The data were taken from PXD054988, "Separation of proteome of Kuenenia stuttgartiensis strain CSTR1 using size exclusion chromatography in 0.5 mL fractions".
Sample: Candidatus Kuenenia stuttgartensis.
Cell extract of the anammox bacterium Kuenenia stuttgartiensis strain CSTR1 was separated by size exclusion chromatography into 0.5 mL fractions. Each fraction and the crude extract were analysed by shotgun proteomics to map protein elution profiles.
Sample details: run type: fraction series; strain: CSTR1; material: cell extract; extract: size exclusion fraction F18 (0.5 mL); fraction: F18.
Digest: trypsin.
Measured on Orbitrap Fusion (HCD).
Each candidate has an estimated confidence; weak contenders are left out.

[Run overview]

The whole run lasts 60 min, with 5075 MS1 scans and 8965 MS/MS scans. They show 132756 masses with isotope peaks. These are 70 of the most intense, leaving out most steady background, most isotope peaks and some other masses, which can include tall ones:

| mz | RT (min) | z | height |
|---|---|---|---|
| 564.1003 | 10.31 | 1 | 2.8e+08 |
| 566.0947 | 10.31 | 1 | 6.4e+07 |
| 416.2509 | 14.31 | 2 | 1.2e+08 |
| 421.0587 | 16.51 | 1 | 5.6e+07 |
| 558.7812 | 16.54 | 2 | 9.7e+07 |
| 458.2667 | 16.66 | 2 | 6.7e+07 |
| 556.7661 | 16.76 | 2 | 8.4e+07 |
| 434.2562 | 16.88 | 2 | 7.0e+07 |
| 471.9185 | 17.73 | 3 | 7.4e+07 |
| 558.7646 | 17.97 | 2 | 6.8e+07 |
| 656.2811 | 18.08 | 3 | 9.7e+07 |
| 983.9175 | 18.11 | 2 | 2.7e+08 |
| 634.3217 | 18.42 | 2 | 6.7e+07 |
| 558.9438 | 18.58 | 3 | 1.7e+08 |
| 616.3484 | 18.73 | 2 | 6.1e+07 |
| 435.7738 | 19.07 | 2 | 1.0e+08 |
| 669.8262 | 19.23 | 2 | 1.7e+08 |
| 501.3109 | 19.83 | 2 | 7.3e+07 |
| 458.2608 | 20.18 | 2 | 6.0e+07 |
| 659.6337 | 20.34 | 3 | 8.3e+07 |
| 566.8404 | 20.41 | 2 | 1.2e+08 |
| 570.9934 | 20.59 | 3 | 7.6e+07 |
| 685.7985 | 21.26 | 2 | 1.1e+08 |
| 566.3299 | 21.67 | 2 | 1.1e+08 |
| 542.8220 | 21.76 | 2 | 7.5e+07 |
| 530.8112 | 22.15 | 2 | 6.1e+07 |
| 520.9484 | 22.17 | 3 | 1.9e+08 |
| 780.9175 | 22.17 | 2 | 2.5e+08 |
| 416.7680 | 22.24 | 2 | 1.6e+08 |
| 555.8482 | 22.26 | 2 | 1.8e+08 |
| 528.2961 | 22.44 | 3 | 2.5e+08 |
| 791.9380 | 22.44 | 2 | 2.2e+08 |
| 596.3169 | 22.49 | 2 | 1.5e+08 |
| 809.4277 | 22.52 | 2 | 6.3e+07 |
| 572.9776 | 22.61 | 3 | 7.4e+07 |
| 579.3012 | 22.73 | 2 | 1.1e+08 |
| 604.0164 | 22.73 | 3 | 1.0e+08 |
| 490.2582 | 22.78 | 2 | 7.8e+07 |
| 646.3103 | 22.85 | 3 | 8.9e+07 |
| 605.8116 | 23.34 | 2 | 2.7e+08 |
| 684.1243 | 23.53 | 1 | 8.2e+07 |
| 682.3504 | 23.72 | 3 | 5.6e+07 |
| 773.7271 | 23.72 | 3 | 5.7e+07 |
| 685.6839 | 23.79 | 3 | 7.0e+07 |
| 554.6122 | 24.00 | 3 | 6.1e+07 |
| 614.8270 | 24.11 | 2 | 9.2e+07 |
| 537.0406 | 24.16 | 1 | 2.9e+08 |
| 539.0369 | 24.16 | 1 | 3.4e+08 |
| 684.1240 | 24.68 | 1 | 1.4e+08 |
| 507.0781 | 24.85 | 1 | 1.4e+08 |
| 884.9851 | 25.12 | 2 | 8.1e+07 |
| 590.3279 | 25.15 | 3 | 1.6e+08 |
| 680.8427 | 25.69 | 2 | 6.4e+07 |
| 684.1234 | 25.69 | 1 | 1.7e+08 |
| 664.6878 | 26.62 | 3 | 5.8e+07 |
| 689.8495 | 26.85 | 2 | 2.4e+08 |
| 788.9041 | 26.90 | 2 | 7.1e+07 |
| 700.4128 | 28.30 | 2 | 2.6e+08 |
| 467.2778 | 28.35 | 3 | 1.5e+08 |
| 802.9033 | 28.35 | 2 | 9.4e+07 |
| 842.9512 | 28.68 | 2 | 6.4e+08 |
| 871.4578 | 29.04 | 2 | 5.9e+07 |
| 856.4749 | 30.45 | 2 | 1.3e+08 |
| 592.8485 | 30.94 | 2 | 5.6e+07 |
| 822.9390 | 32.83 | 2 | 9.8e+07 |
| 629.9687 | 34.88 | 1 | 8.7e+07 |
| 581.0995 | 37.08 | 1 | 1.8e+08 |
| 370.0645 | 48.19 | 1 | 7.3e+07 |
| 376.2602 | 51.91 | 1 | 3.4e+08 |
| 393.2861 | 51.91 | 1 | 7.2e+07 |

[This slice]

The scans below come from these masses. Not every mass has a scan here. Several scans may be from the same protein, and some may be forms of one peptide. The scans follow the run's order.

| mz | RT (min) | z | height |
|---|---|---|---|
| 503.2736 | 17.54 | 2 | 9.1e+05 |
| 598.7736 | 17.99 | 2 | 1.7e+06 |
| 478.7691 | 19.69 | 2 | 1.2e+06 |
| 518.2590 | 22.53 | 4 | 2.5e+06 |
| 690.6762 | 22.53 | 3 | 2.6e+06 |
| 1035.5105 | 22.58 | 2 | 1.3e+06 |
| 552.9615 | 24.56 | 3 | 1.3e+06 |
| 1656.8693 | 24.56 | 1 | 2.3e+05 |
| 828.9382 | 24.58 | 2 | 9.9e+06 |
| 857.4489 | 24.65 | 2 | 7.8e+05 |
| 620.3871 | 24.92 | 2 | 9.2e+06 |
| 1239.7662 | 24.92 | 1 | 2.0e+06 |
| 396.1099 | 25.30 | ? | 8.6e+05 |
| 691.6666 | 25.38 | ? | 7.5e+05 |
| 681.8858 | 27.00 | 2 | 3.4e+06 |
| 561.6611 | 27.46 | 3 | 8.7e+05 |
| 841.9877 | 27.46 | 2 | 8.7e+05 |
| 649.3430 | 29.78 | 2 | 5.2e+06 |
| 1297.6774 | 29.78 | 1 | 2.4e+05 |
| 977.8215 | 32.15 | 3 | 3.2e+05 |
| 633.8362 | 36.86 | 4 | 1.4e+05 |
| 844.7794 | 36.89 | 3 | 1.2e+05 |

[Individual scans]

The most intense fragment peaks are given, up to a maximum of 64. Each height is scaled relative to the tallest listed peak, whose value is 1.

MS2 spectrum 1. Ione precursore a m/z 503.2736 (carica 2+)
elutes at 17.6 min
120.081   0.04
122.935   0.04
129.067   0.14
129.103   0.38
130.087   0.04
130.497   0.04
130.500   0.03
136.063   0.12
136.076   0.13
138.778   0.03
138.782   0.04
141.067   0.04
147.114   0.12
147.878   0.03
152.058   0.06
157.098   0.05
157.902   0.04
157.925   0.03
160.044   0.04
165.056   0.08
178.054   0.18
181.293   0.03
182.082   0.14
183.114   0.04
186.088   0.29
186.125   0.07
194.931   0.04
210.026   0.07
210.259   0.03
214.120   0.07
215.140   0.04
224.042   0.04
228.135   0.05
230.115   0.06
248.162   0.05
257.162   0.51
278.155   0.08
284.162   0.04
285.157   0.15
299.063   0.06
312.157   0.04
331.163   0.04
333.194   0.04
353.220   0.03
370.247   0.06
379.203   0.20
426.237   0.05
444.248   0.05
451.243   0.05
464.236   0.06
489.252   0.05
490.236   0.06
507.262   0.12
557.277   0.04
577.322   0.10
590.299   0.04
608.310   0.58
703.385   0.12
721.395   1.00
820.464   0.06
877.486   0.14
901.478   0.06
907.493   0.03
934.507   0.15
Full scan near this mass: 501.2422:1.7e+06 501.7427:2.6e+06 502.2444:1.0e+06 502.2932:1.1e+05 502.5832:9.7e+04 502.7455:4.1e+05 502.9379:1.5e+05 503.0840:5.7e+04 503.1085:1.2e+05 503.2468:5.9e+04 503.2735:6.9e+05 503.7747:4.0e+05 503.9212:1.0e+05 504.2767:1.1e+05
Suggested sequence: AGGVLTQTMK (99%)
Identified fragments: 147.11 [y1], 278.16 [y2], 379.20 [y3], 507.26 [y4], 608.31 [y5], 721.40 [y6], 820.46 [y7], 877.49 [y8], 934.51 [y9], 129.07 [b2], 186.09 [b3], 285.16 [b4], 129.10 [y1-H2O], 130.09 [y1-NH3], 489.25 [y4-H2O], 490.24 [y4-NH3], 590.30 [y5-H2O], 703.39 [y6-H2O], 257.16 [a4], 157.10 [int(GV)], 214.12 [int(GGV)], 215.14 [int(LT)], 230.12 [int(TQ)], 331.16 [int(TQT)], 444.25 [int(LTQT)]

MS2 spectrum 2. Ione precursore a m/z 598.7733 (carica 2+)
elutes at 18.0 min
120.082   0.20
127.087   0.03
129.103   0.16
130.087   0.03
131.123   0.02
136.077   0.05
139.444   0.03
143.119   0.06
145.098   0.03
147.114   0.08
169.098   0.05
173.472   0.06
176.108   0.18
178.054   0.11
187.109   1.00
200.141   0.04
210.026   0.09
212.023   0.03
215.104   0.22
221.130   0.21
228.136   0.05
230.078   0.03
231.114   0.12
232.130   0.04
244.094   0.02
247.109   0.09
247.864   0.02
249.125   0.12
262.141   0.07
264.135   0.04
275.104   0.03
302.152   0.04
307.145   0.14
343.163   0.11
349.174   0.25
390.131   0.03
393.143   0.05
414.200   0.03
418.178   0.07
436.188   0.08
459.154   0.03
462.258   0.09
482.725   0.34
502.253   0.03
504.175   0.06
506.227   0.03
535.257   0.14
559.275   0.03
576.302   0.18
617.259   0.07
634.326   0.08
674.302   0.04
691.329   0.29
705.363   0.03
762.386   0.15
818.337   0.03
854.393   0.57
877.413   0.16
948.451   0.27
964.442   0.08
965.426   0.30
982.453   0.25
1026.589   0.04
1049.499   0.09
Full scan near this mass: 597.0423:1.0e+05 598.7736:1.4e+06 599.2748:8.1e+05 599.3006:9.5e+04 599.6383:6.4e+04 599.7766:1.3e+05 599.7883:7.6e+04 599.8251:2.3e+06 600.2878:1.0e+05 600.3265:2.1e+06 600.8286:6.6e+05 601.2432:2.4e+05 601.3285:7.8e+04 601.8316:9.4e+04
Suggested sequence: DVQYDNLSDK (99%)
Identified fragments: 147.11 [y1], 262.14 [y2], 349.17 [y3], 462.26 [y4], 576.30 [y5], 691.33 [y6], 854.39 [y7], 982.45 [y8], 215.10 [b2], 343.16 [b3], 506.23 [b4], 129.10 [y1-H2O], 130.09 [y1-NH3], 559.28 [y5-NH3], 674.30 [y6-NH3], 964.44 [y8-H2O], 965.43 [y8-NH3], 482.73 [y8-H2O++], 187.11 [a2], 200.14 [int(VQ-CO)], 228.14 [int(VQ)], 230.08 [int(DN)], 393.14 [int(YDN)], 136.08 [imm. Y]
Likely interfering peptide: FTADGAVVEC[Carbamidomethyl]K/2 at m/z 598.78, with 249.13 [b2], 307.15 [y2], 436.19 [y3], 535.26 [y4], 634.33 [y5], 705.36 [y6], 762.39 [y7], 877.41 [y8], 948.45 [y9], 1049.50 [y10]

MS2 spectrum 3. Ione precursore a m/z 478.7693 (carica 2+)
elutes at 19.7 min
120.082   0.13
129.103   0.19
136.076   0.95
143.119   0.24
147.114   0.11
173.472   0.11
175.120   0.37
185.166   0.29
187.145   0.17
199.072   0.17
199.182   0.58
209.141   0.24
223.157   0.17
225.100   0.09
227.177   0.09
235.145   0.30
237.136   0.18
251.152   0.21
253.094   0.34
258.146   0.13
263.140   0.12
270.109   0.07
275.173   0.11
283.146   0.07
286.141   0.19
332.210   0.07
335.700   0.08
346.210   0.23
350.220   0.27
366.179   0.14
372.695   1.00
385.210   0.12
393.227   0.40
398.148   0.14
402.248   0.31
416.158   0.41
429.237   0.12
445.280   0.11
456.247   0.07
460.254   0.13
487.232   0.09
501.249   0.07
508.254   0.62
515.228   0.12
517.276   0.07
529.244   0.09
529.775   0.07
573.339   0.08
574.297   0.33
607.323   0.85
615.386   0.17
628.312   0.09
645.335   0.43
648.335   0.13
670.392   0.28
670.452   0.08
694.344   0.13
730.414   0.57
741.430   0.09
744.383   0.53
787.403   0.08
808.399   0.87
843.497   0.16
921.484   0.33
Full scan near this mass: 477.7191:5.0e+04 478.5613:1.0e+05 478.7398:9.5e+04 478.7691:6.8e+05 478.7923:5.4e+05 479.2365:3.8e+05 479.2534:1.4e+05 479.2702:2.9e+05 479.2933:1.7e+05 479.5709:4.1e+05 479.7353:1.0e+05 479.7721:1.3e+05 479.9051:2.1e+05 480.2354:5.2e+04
Suggested sequence: VLHVDFAR (99%)
Identified fragments: 175.12 [y1], 393.23 [y3], 508.25 [y4], 607.32 [y5], 744.38 [y6], 372.70 [y6++], 429.24 [y7++], 350.22 [b3], 332.21 [b3-H2O], 185.17 [a2], 120.08 [imm. F]

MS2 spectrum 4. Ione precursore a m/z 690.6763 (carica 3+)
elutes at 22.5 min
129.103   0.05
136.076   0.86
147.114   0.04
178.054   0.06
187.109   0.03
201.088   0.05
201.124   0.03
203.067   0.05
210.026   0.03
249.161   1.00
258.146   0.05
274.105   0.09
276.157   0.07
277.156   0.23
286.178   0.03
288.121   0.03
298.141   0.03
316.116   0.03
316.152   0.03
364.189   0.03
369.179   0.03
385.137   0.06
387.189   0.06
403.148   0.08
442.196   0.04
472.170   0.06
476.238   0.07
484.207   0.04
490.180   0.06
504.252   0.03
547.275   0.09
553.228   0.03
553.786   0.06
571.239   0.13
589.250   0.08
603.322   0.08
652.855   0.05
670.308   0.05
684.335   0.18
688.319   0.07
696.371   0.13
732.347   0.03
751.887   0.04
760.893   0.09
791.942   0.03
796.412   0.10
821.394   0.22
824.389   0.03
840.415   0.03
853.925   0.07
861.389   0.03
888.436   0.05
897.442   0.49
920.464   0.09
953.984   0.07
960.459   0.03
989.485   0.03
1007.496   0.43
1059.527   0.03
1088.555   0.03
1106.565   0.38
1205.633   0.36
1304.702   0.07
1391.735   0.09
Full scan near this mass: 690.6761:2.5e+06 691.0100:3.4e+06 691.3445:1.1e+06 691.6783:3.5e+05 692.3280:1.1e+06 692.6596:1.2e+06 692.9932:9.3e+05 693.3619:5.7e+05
Suggested sequence: YLSDAESVVVSVHHAAEEK (99%)
Identified fragments: 147.11 [y1], 276.16 [y2], 476.24 [y4], 547.28 [y5], 684.34 [y6], 821.39 [y7], 920.46 [y8], 1007.50 [y9], 504.25 [y9++], 1106.57 [y10], 553.79 [y10++], 1205.63 [y11], 603.32 [y11++], 1304.70 [y12], 652.86 [y12++], 1391.74 [y13], 696.37 [y13++], 760.89 [y14++], 796.41 [y15++], 853.93 [y16++], 897.44 [y17++], 953.98 [y18++], 277.16 [b2], 364.19 [b3], 129.10 [y1-H2O], 258.15 [y2-H2O], 387.19 [y3-H2O], 989.49 [y9-H2O], 1088.56 [y10-H2O], 751.89 [y14-H2O++], 888.44 [y17-H2O++], 249.16 [a2], 187.11 [int(SV)], 201.09 [int(AE)], 201.12 [int(LS)], 203.07 [int(SD)], 274.11 [int(SDA)], 286.18 [int(SVV)], 288.12 [int(AES)], 298.14 [int(LSD-H2O)], 316.12 [int(DAE)], 316.15 [int(LSD)], 403.15 [int(SDAE)], 136.08 [imm. Y]

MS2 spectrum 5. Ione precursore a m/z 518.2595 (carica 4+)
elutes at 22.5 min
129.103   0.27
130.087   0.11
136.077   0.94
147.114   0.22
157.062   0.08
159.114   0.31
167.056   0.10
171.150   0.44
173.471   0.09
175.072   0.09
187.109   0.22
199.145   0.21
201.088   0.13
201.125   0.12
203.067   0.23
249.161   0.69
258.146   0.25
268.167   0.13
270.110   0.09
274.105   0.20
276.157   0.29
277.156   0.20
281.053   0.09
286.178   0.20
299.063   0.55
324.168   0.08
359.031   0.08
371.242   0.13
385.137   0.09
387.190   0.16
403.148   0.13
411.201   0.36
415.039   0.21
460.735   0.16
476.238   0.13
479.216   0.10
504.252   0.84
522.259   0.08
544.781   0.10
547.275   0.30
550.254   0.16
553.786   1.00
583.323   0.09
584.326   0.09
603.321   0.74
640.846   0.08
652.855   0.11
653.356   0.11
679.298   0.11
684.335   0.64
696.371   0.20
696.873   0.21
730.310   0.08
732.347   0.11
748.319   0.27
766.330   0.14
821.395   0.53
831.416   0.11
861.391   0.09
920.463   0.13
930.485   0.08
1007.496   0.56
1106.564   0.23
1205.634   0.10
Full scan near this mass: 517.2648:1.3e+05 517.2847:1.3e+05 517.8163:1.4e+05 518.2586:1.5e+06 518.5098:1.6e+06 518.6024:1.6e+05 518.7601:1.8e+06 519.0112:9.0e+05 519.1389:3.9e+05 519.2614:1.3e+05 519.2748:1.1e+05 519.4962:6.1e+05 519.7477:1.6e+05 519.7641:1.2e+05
The same neutral mass as scan 4, at another charge and at about the same time. The peaks in common include scan 4's y9, y9++, y10, y10++, y11, y11++, y12++ and y13++.
Suggested sequence: YLSDAESVVVSVHHAAEEK (99%)
Identified fragments: 147.11 [y1], 276.16 [y2], 476.24 [y4], 547.28 [y5], 684.34 [y6], 821.40 [y7], 411.20 [y7++], 920.46 [y8], 460.74 [y8++], 1007.50 [y9], 504.25 [y9++], 1106.56 [y10], 553.79 [y10++], 1205.63 [y11], 603.32 [y11++], 652.86 [y12++], 696.37 [y13++], 277.16 [b2], 479.22 [b4], 550.25 [b5], 679.30 [b6], 766.33 [b7], 129.10 [y1-H2O], 130.09 [y1-NH3], 258.15 [y2-H2O], 387.19 [y3-H2O], 544.78 [y10-H2O++], 748.32 [b7-H2O], 249.16 [a2], 522.26 [a5], 159.11 [int(SV-CO)], 171.15 [int(VV-CO)], 175.07 [int(SD-CO)], 187.11 [int(SV)], 199.15 [int(VV)], 201.09 [int(AE)], 201.13 [int(LS)], 203.07 [int(SD)], 268.17 [int(SVV-H2O)], 274.11 [int(SDA)], 286.18 [int(SVV)], 324.17 [int(SVH)], 403.15 [int(SDAE)], 136.08 [imm. Y], 653.36 [y12++ iso1], 696.87 [y13++ iso1]

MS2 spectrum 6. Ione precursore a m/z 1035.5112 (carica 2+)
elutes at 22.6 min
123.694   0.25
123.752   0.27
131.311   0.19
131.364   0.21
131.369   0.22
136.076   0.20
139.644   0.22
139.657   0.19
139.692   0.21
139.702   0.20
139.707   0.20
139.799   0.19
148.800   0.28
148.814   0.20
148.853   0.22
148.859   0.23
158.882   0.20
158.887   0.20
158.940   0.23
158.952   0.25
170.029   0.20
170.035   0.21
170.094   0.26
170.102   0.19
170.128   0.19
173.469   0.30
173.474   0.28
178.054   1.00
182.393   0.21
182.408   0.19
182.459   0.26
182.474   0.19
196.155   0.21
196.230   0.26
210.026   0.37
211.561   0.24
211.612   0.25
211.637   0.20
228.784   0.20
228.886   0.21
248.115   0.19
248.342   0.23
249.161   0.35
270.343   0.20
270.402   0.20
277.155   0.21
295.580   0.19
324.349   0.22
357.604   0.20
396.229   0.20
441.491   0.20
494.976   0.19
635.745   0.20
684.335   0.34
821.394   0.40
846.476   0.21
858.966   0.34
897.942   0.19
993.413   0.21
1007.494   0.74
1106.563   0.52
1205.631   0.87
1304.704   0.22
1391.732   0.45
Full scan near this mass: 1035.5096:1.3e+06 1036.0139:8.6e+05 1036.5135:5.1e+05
The same neutral mass as scan 4, at another charge and at about the same time. Shared peaks include that scan's b2, y6, y7, y9, y10, y11, y12 and y13.
Suggested sequence: YLSDAESVVVSVHHAAEEK (99%)
Identified fragments: 684.34 [y6], 821.39 [y7], 1007.49 [y9], 1106.56 [y10], 1205.63 [y11], 1304.70 [y12], 1391.73 [y13], 277.16 [b2], 897.94 [b17++], 249.16 [a2], 136.08 [imm. Y]

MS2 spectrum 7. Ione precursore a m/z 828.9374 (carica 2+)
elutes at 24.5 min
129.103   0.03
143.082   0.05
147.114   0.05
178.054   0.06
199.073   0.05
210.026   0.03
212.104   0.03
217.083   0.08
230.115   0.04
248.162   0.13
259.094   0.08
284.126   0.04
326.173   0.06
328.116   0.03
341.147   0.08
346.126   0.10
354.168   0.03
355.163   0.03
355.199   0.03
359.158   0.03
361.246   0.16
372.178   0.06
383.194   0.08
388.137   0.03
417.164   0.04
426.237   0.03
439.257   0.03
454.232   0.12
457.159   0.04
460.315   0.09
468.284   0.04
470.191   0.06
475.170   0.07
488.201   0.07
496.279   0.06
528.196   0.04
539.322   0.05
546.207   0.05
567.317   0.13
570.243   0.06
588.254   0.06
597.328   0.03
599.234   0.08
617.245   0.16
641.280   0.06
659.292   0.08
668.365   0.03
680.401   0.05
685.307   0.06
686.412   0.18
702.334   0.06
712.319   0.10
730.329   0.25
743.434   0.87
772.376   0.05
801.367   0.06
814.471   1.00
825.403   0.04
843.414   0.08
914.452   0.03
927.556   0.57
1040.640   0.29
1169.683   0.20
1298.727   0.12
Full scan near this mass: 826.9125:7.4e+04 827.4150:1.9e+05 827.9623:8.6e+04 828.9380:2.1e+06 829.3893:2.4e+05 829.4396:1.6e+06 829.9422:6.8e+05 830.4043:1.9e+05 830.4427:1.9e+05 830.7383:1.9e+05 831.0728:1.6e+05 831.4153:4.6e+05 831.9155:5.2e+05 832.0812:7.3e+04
Suggested sequence: AASEEELIAGPEVITK (99%)
Identified fragments: 147.11 [y1], 248.16 [y2], 361.25 [y3], 460.32 [y4], 686.41 [y6], 743.43 [y7], 814.47 [y8], 927.56 [y9], 1040.64 [y10], 1169.68 [y11], 1298.73 [y12], 143.08 [b2], 230.12 [b3], 359.16 [b4], 488.20 [b5], 617.25 [b6], 730.33 [b7], 843.41 [b8], 914.45 [b9], 129.10 [y1-H2O], 212.10 [b3-H2O], 341.15 [b4-H2O], 470.19 [b5-H2O], 599.23 [b6-H2O], 712.32 [b7-H2O], 825.40 [b8-H2O], 702.33 [a7], 199.07 [int(SE-H2O)], 217.08 [int(SE)], 259.09 [int(EE)], 284.13 [int(GPE)], 326.17 [int(PEV)], 328.12 [int(SEE-H2O)], 346.13 [int(SEE)], 354.17 [int(EEL-H2O)], 355.16 [int(AGPE)], 372.18 [int(EEL)], 383.19 [int(GPEV)], 388.14 [int(EEE)], 417.16 [int(ASEE)], 439.26 [int(PEVI)], 475.17 [int(SEEE)]

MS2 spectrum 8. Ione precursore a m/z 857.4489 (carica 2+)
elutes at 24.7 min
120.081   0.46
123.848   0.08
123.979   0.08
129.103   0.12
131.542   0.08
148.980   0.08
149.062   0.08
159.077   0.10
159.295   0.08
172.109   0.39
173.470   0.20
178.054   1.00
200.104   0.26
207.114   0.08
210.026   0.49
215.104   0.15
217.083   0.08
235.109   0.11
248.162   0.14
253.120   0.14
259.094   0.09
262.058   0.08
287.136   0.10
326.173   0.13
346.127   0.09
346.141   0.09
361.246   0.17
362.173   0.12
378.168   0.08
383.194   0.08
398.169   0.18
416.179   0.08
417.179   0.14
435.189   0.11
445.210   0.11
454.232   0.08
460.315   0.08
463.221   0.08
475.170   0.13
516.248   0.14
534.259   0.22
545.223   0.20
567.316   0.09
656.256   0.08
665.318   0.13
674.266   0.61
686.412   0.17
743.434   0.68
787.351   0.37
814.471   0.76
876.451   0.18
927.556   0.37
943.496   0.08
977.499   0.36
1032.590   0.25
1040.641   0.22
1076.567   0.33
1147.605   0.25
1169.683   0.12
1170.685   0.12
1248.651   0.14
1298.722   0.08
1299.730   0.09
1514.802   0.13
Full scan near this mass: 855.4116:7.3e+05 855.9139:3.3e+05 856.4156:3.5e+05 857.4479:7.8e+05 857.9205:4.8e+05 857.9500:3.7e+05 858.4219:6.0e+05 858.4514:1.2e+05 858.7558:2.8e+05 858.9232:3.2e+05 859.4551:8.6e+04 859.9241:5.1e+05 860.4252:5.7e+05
Relative to scan 7, this peptide measures about 57.02 Da heavier. The peaks in common include that scan's y4, y6, y7, y8, y9, y10, y11 and y12. Shifted by that mass: scan 7's b2 to 200.10, b3 to 287.14, b4 to 416.18, b5 to 545.22, b6 to 674.27.
Suggested sequence: [Carbamidomethyl]-AASEEELIAGPEVITK (70%)
Identified fragments: 248.16 [y2], 361.25 [y3], 460.32 [y4], 686.41 [y6], 743.43 [y7], 814.47 [y8], 927.56 [y9], 1040.64 [y10], 1169.68 [y11], 1298.72 [y12], 1514.80 [y14], 200.10 [b2], 287.14 [b3], 416.18 [b4], 545.22 [b5], 674.27 [b6], 787.35 [b7], 129.10 [y1-H2O], 398.17 [b4-H2O], 656.26 [b6-H2O], 172.11 [a2], 159.08 [int(AS)], 217.08 [int(SE)], 259.09 [int(EE)], 326.17 [int(PEV)], 346.13 [int(SEE)], 383.19 [int(GPEV)], 475.17 [int(SEEE)], 1170.69 [y11 iso1], 1299.73 [y12 iso1]

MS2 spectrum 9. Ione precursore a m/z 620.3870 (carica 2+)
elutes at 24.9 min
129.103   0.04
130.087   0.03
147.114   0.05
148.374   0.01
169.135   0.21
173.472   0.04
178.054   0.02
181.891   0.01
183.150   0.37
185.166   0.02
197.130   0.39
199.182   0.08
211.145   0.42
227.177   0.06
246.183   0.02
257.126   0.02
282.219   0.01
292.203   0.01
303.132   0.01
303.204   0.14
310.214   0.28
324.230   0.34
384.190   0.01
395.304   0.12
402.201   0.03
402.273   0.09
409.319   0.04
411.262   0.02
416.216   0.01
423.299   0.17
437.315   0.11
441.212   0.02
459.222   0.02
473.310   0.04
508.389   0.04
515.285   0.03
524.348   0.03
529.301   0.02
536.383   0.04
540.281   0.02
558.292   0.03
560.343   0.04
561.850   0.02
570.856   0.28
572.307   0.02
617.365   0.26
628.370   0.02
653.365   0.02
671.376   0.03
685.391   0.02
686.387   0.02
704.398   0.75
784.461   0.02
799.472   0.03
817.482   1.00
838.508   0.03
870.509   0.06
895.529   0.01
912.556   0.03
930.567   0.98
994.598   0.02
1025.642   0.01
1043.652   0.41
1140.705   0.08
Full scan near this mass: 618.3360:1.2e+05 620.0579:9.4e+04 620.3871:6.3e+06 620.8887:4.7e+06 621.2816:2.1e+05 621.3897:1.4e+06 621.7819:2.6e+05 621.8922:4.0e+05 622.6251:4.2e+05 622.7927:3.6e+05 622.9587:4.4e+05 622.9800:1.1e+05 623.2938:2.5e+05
Suggested sequence: VPIILSGSAVGVK (99%)
Identified fragments: 147.11 [y1], 246.18 [y2], 303.20 [y3], 402.27 [y4], 473.31 [y5], 560.34 [y6], 617.37 [y7], 704.40 [y8], 817.48 [y9], 930.57 [y10], 1043.65 [y11], 1140.71 [y12], 570.86 [y12++], 197.13 [b2], 310.21 [b3], 423.30 [b4], 536.38 [b5], 838.51 [b9], 994.60 [b11], 129.10 [y1-H2O], 130.09 [y1-NH3], 686.39 [y8-H2O], 799.47 [y9-H2O], 912.56 [y10-H2O], 1025.64 [y11-H2O], 561.85 [y12-H2O++], 292.20 [b3-H2O], 169.14 [a2], 282.22 [a3], 395.30 [a4], 508.39 [a5], 183.15 [int(PI-CO)], 199.18 [int(II-CO)], 211.15 [int(PI)], 227.18 [int(II)], 303.13 [int(SGSA)], 324.23 [int(PII)], 437.32 [int(PIIL)], 524.35 [int(PIILS)]

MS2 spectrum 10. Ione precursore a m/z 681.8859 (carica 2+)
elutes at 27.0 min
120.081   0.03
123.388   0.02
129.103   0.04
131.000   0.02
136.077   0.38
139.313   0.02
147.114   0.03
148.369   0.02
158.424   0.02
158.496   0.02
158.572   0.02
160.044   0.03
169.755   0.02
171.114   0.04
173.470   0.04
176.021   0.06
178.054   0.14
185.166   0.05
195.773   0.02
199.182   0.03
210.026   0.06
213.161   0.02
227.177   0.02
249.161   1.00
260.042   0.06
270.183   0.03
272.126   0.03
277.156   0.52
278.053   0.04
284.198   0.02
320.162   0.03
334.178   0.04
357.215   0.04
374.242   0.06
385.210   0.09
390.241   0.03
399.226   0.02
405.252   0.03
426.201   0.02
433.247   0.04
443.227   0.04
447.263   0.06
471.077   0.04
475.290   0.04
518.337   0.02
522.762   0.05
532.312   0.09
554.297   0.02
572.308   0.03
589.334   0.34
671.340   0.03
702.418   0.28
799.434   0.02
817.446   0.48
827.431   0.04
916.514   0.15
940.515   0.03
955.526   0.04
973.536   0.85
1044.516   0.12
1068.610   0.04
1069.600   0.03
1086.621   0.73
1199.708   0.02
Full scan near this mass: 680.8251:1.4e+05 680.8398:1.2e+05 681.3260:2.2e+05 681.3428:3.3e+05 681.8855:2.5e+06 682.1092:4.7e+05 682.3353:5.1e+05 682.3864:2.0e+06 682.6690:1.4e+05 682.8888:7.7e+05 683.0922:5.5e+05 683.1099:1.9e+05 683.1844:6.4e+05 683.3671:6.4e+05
Suggested sequence: YIIGVDLGGTNLK (99%)
Identified fragments: 147.11 [y1], 374.24 [y3], 475.29 [y4], 532.31 [y5], 589.33 [y6], 702.42 [y7], 817.45 [y8], 916.51 [y9], 973.54 [y10], 1086.62 [y11], 1199.71 [y12], 277.16 [b2], 390.24 [b3], 447.26 [b4], 129.10 [y1-H2O], 357.22 [y3-NH3], 572.31 [y6-NH3], 799.43 [y8-H2O], 955.53 [y10-H2O], 1068.61 [y11-H2O], 1069.60 [y11-NH3], 249.16 [a2], 171.11 [int(IG)], 199.18 [int(II-CO)], 227.18 [int(II)], 270.18 [int(IGV)], 272.13 [int(GVD)], 284.20 [int(IIG)], 385.21 [int(IGVD)], 136.08 [imm. Y]

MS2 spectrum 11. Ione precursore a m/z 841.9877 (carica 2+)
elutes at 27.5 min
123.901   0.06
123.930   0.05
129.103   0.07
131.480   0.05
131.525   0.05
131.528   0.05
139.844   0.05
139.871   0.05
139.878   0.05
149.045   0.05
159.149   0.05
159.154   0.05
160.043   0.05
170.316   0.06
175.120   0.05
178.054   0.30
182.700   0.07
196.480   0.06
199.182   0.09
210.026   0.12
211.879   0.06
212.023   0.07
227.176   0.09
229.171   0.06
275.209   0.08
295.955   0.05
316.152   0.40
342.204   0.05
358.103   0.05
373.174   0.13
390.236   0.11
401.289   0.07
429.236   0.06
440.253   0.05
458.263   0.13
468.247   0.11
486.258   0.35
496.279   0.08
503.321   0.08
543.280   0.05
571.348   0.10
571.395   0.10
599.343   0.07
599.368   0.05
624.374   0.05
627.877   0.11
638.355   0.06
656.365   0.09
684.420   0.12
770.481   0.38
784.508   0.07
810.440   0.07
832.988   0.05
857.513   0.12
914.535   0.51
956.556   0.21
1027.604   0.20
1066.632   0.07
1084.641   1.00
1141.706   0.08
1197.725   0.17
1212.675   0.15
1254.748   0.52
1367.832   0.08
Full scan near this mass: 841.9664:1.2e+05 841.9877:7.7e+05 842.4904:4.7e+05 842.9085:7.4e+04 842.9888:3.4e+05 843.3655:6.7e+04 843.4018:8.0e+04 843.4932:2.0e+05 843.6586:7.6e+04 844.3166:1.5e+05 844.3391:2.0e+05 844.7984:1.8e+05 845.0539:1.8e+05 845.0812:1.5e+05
Suggested sequence: SDILGIGLGSPGLIDKK (99%)
Identified fragments: 275.21 [y2], 390.24 [y3], 503.32 [y4], 770.48 [y7], 857.51 [y8], 914.54 [y9], 1084.64 [y11], 1197.73 [y12], 599.37 [y12++], 1254.75 [y13], 627.88 [y13++], 1367.83 [y14], 684.42 [y14++], 316.15 [b3], 429.24 [b4], 486.26 [b5], 599.34 [b6], 656.37 [b7], 129.10 [y1-H2O], 1066.63 [y11-H2O], 468.25 [b5-H2O], 638.36 [b7-H2O], 458.26 [a5], 571.35 [a6], 832.99 [precursor-H2O++], 199.18 [int(IL-CO)], 227.18 [int(IL)], 342.20 [int(DIL)], 496.28 [int(PGLID)], 624.37 [int(PGLIDK)]

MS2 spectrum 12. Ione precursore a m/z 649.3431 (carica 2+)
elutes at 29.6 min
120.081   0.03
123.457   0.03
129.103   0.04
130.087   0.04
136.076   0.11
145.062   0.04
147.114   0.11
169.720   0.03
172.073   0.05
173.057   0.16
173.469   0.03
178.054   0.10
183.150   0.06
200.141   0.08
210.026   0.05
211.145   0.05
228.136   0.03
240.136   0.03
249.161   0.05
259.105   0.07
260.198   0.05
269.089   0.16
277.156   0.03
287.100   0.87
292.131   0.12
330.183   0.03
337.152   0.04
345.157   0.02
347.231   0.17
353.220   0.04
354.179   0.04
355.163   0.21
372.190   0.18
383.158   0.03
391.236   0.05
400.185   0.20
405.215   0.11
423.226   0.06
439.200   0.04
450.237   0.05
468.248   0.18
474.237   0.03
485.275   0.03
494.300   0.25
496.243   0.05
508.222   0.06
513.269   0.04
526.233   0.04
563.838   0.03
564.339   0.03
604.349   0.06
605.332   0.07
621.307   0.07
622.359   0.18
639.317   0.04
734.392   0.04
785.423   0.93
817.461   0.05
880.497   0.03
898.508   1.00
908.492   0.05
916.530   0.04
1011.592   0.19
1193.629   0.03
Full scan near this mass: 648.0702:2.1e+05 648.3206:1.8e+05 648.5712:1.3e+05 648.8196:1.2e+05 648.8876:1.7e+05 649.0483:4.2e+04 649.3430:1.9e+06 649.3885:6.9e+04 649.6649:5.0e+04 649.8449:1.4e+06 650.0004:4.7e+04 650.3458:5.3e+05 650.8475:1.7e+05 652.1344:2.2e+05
Suggested sequence: DGNILYQFSIK (99%)
Identified fragments: 147.11 [y1], 260.20 [y2], 347.23 [y3], 494.30 [y4], 622.36 [y5], 785.42 [y6], 898.51 [y7], 1011.59 [y8], 173.06 [b2], 287.10 [b3], 400.19 [b4], 513.27 [b5], 129.10 [y1-H2O], 130.09 [y1-NH3], 604.35 [y5-H2O], 605.33 [y5-NH3], 880.50 [y7-H2O], 269.09 [b3-H2O], 383.16 [b4-NH3], 496.24 [b5-NH3], 145.06 [a2], 259.11 [a3], 372.19 [a4], 485.28 [a5], 172.07 [int(GN)], 200.14 [int(NI-CO)], 228.14 [int(NI)], 249.16 [int(LY-CO)], 277.16 [int(LY)], 292.13 [int(YQ)], 405.22 [int(LYQ)], 439.20 [int(YQF)], 526.23 [int(YQFS)], 120.08 [imm. F], 136.08 [imm. Y]

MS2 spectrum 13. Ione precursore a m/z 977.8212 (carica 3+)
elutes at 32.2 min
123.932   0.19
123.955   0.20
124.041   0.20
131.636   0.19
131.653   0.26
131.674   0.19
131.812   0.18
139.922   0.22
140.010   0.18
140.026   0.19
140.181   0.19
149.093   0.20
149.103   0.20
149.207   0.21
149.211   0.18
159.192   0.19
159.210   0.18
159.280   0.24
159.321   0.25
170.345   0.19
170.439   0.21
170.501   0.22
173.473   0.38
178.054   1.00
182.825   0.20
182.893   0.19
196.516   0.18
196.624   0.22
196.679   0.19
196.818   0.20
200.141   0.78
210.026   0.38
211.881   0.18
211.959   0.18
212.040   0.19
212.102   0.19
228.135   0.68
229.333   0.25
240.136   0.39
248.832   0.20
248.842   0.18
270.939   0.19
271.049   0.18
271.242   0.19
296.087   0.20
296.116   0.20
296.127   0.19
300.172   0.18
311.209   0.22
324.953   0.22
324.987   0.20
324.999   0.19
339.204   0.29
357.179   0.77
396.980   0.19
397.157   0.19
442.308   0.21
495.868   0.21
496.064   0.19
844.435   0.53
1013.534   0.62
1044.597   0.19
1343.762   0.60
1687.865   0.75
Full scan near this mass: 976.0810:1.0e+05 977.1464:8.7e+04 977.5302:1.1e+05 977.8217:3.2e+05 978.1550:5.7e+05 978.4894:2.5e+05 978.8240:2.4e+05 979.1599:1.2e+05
Suggested sequence: NIEIEC[Carbamidomethyl]FPAAVPEDIKVNVSELEMGK (60%)
Identified fragments: 1687.87 [y15], 844.44 [y15++], 1013.53 [y19++], 228.14 [b2], 357.18 [b3], 200.14 [a2], 240.14 [int(PAA)], 339.20 [int(PAAV)]

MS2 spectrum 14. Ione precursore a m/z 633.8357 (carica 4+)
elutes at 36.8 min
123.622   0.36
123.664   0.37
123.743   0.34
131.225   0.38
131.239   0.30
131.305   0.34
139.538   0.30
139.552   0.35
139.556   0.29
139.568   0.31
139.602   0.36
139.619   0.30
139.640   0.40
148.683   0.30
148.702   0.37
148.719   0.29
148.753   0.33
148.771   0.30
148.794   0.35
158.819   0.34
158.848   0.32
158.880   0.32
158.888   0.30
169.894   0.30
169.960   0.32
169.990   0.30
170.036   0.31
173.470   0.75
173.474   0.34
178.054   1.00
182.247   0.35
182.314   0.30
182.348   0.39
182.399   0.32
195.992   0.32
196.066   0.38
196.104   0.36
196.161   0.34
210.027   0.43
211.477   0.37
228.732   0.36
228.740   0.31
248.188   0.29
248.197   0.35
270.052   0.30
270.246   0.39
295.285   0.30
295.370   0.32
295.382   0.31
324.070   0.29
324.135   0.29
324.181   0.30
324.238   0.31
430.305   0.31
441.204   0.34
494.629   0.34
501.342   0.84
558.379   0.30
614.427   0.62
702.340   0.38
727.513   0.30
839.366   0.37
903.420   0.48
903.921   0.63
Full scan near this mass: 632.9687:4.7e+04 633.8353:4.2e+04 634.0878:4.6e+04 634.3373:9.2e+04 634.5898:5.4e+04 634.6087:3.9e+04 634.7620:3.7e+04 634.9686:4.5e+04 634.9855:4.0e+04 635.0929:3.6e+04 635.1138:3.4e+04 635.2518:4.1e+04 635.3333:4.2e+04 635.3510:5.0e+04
Suggested sequence: TNAHAESQVISHQIC[Carbamidomethyl]ELIAGIIK (90%)
Identified fragments: 430.31 [y4], 501.34 [y5], 614.43 [y6], 727.51 [y7], 839.37 [b8], 702.34 [b13++], 903.42 [b16++], 903.92 [b16++ iso1]

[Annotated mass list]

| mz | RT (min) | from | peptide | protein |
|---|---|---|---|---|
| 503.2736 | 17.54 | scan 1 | AGGVLTQTMK | RplY |
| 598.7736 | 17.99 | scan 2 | DVQYDNLSDK | RplY |
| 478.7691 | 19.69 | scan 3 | VLHVDFAR | RplY |
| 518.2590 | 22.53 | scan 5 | YLSDAESVVVSVHHAAEEK | RplY |
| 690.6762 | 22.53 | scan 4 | YLSDAESVVVSVHHAAEEK | RplY |
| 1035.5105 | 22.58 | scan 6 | YLSDAESVVVSVHHAAEEK | RplY |
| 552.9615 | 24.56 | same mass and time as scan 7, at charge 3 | AASEEELIAGPEVITK | RplY |
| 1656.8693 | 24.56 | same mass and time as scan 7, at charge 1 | AASEEELIAGPEVITK | RplY |
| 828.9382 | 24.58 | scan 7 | AASEEELIAGPEVITK | RplY |
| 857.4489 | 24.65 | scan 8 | [Carbamidomethyl]-AASEEELIAGPEVITK (uncertain) | RplY, if the peptide is right |
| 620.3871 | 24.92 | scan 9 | VPIILSGSAVGVK | RplY |
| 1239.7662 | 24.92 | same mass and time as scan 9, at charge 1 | VPIILSGSAVGVK | RplY |
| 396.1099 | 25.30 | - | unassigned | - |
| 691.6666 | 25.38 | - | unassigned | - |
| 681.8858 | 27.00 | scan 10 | YIIGVDLGGTNLK | GLK |
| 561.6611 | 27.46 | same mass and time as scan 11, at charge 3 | SDILGIGLGSPGLIDKK | GLK |
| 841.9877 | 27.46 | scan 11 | SDILGIGLGSPGLIDKK | GLK |
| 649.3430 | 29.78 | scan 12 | DGNILYQFSIK | GLK |
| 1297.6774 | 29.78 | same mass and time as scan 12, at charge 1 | DGNILYQFSIK | GLK |
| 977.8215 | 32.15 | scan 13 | NIEIEC[Carbamidomethyl]FPAAVPEDIKVNVSELEMGK (uncertain) | RplY, if the peptide is right |
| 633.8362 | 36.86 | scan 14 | TNAHAESQVISHQIC[Carbamidomethyl]ELIAGIIK | GLK |
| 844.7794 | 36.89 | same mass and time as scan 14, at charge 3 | TNAHAESQVISHQIC[Carbamidomethyl]ELIAGIIK | GLK |

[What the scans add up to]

- Scans 1, 2, 3, 4, 5, 6, 7 and 9: 6 peptides of Large ribosomal subunit protein bL25 (RplY, Q1Q7H1, Kuenenia stuttgartiensis). These scans cover residues 75-92, 103-125 and 166-200 of its 212 residues. Scans 8 and 13 may belong here too.
- Scans 10, 11, 12 and 14: 4 peptides of Glucokinase (GLK, Q1Q3C7, Kuenenia stuttgartiensis). These scans cover residues 7-19, 26-59 and 66-82 of its 322 residues.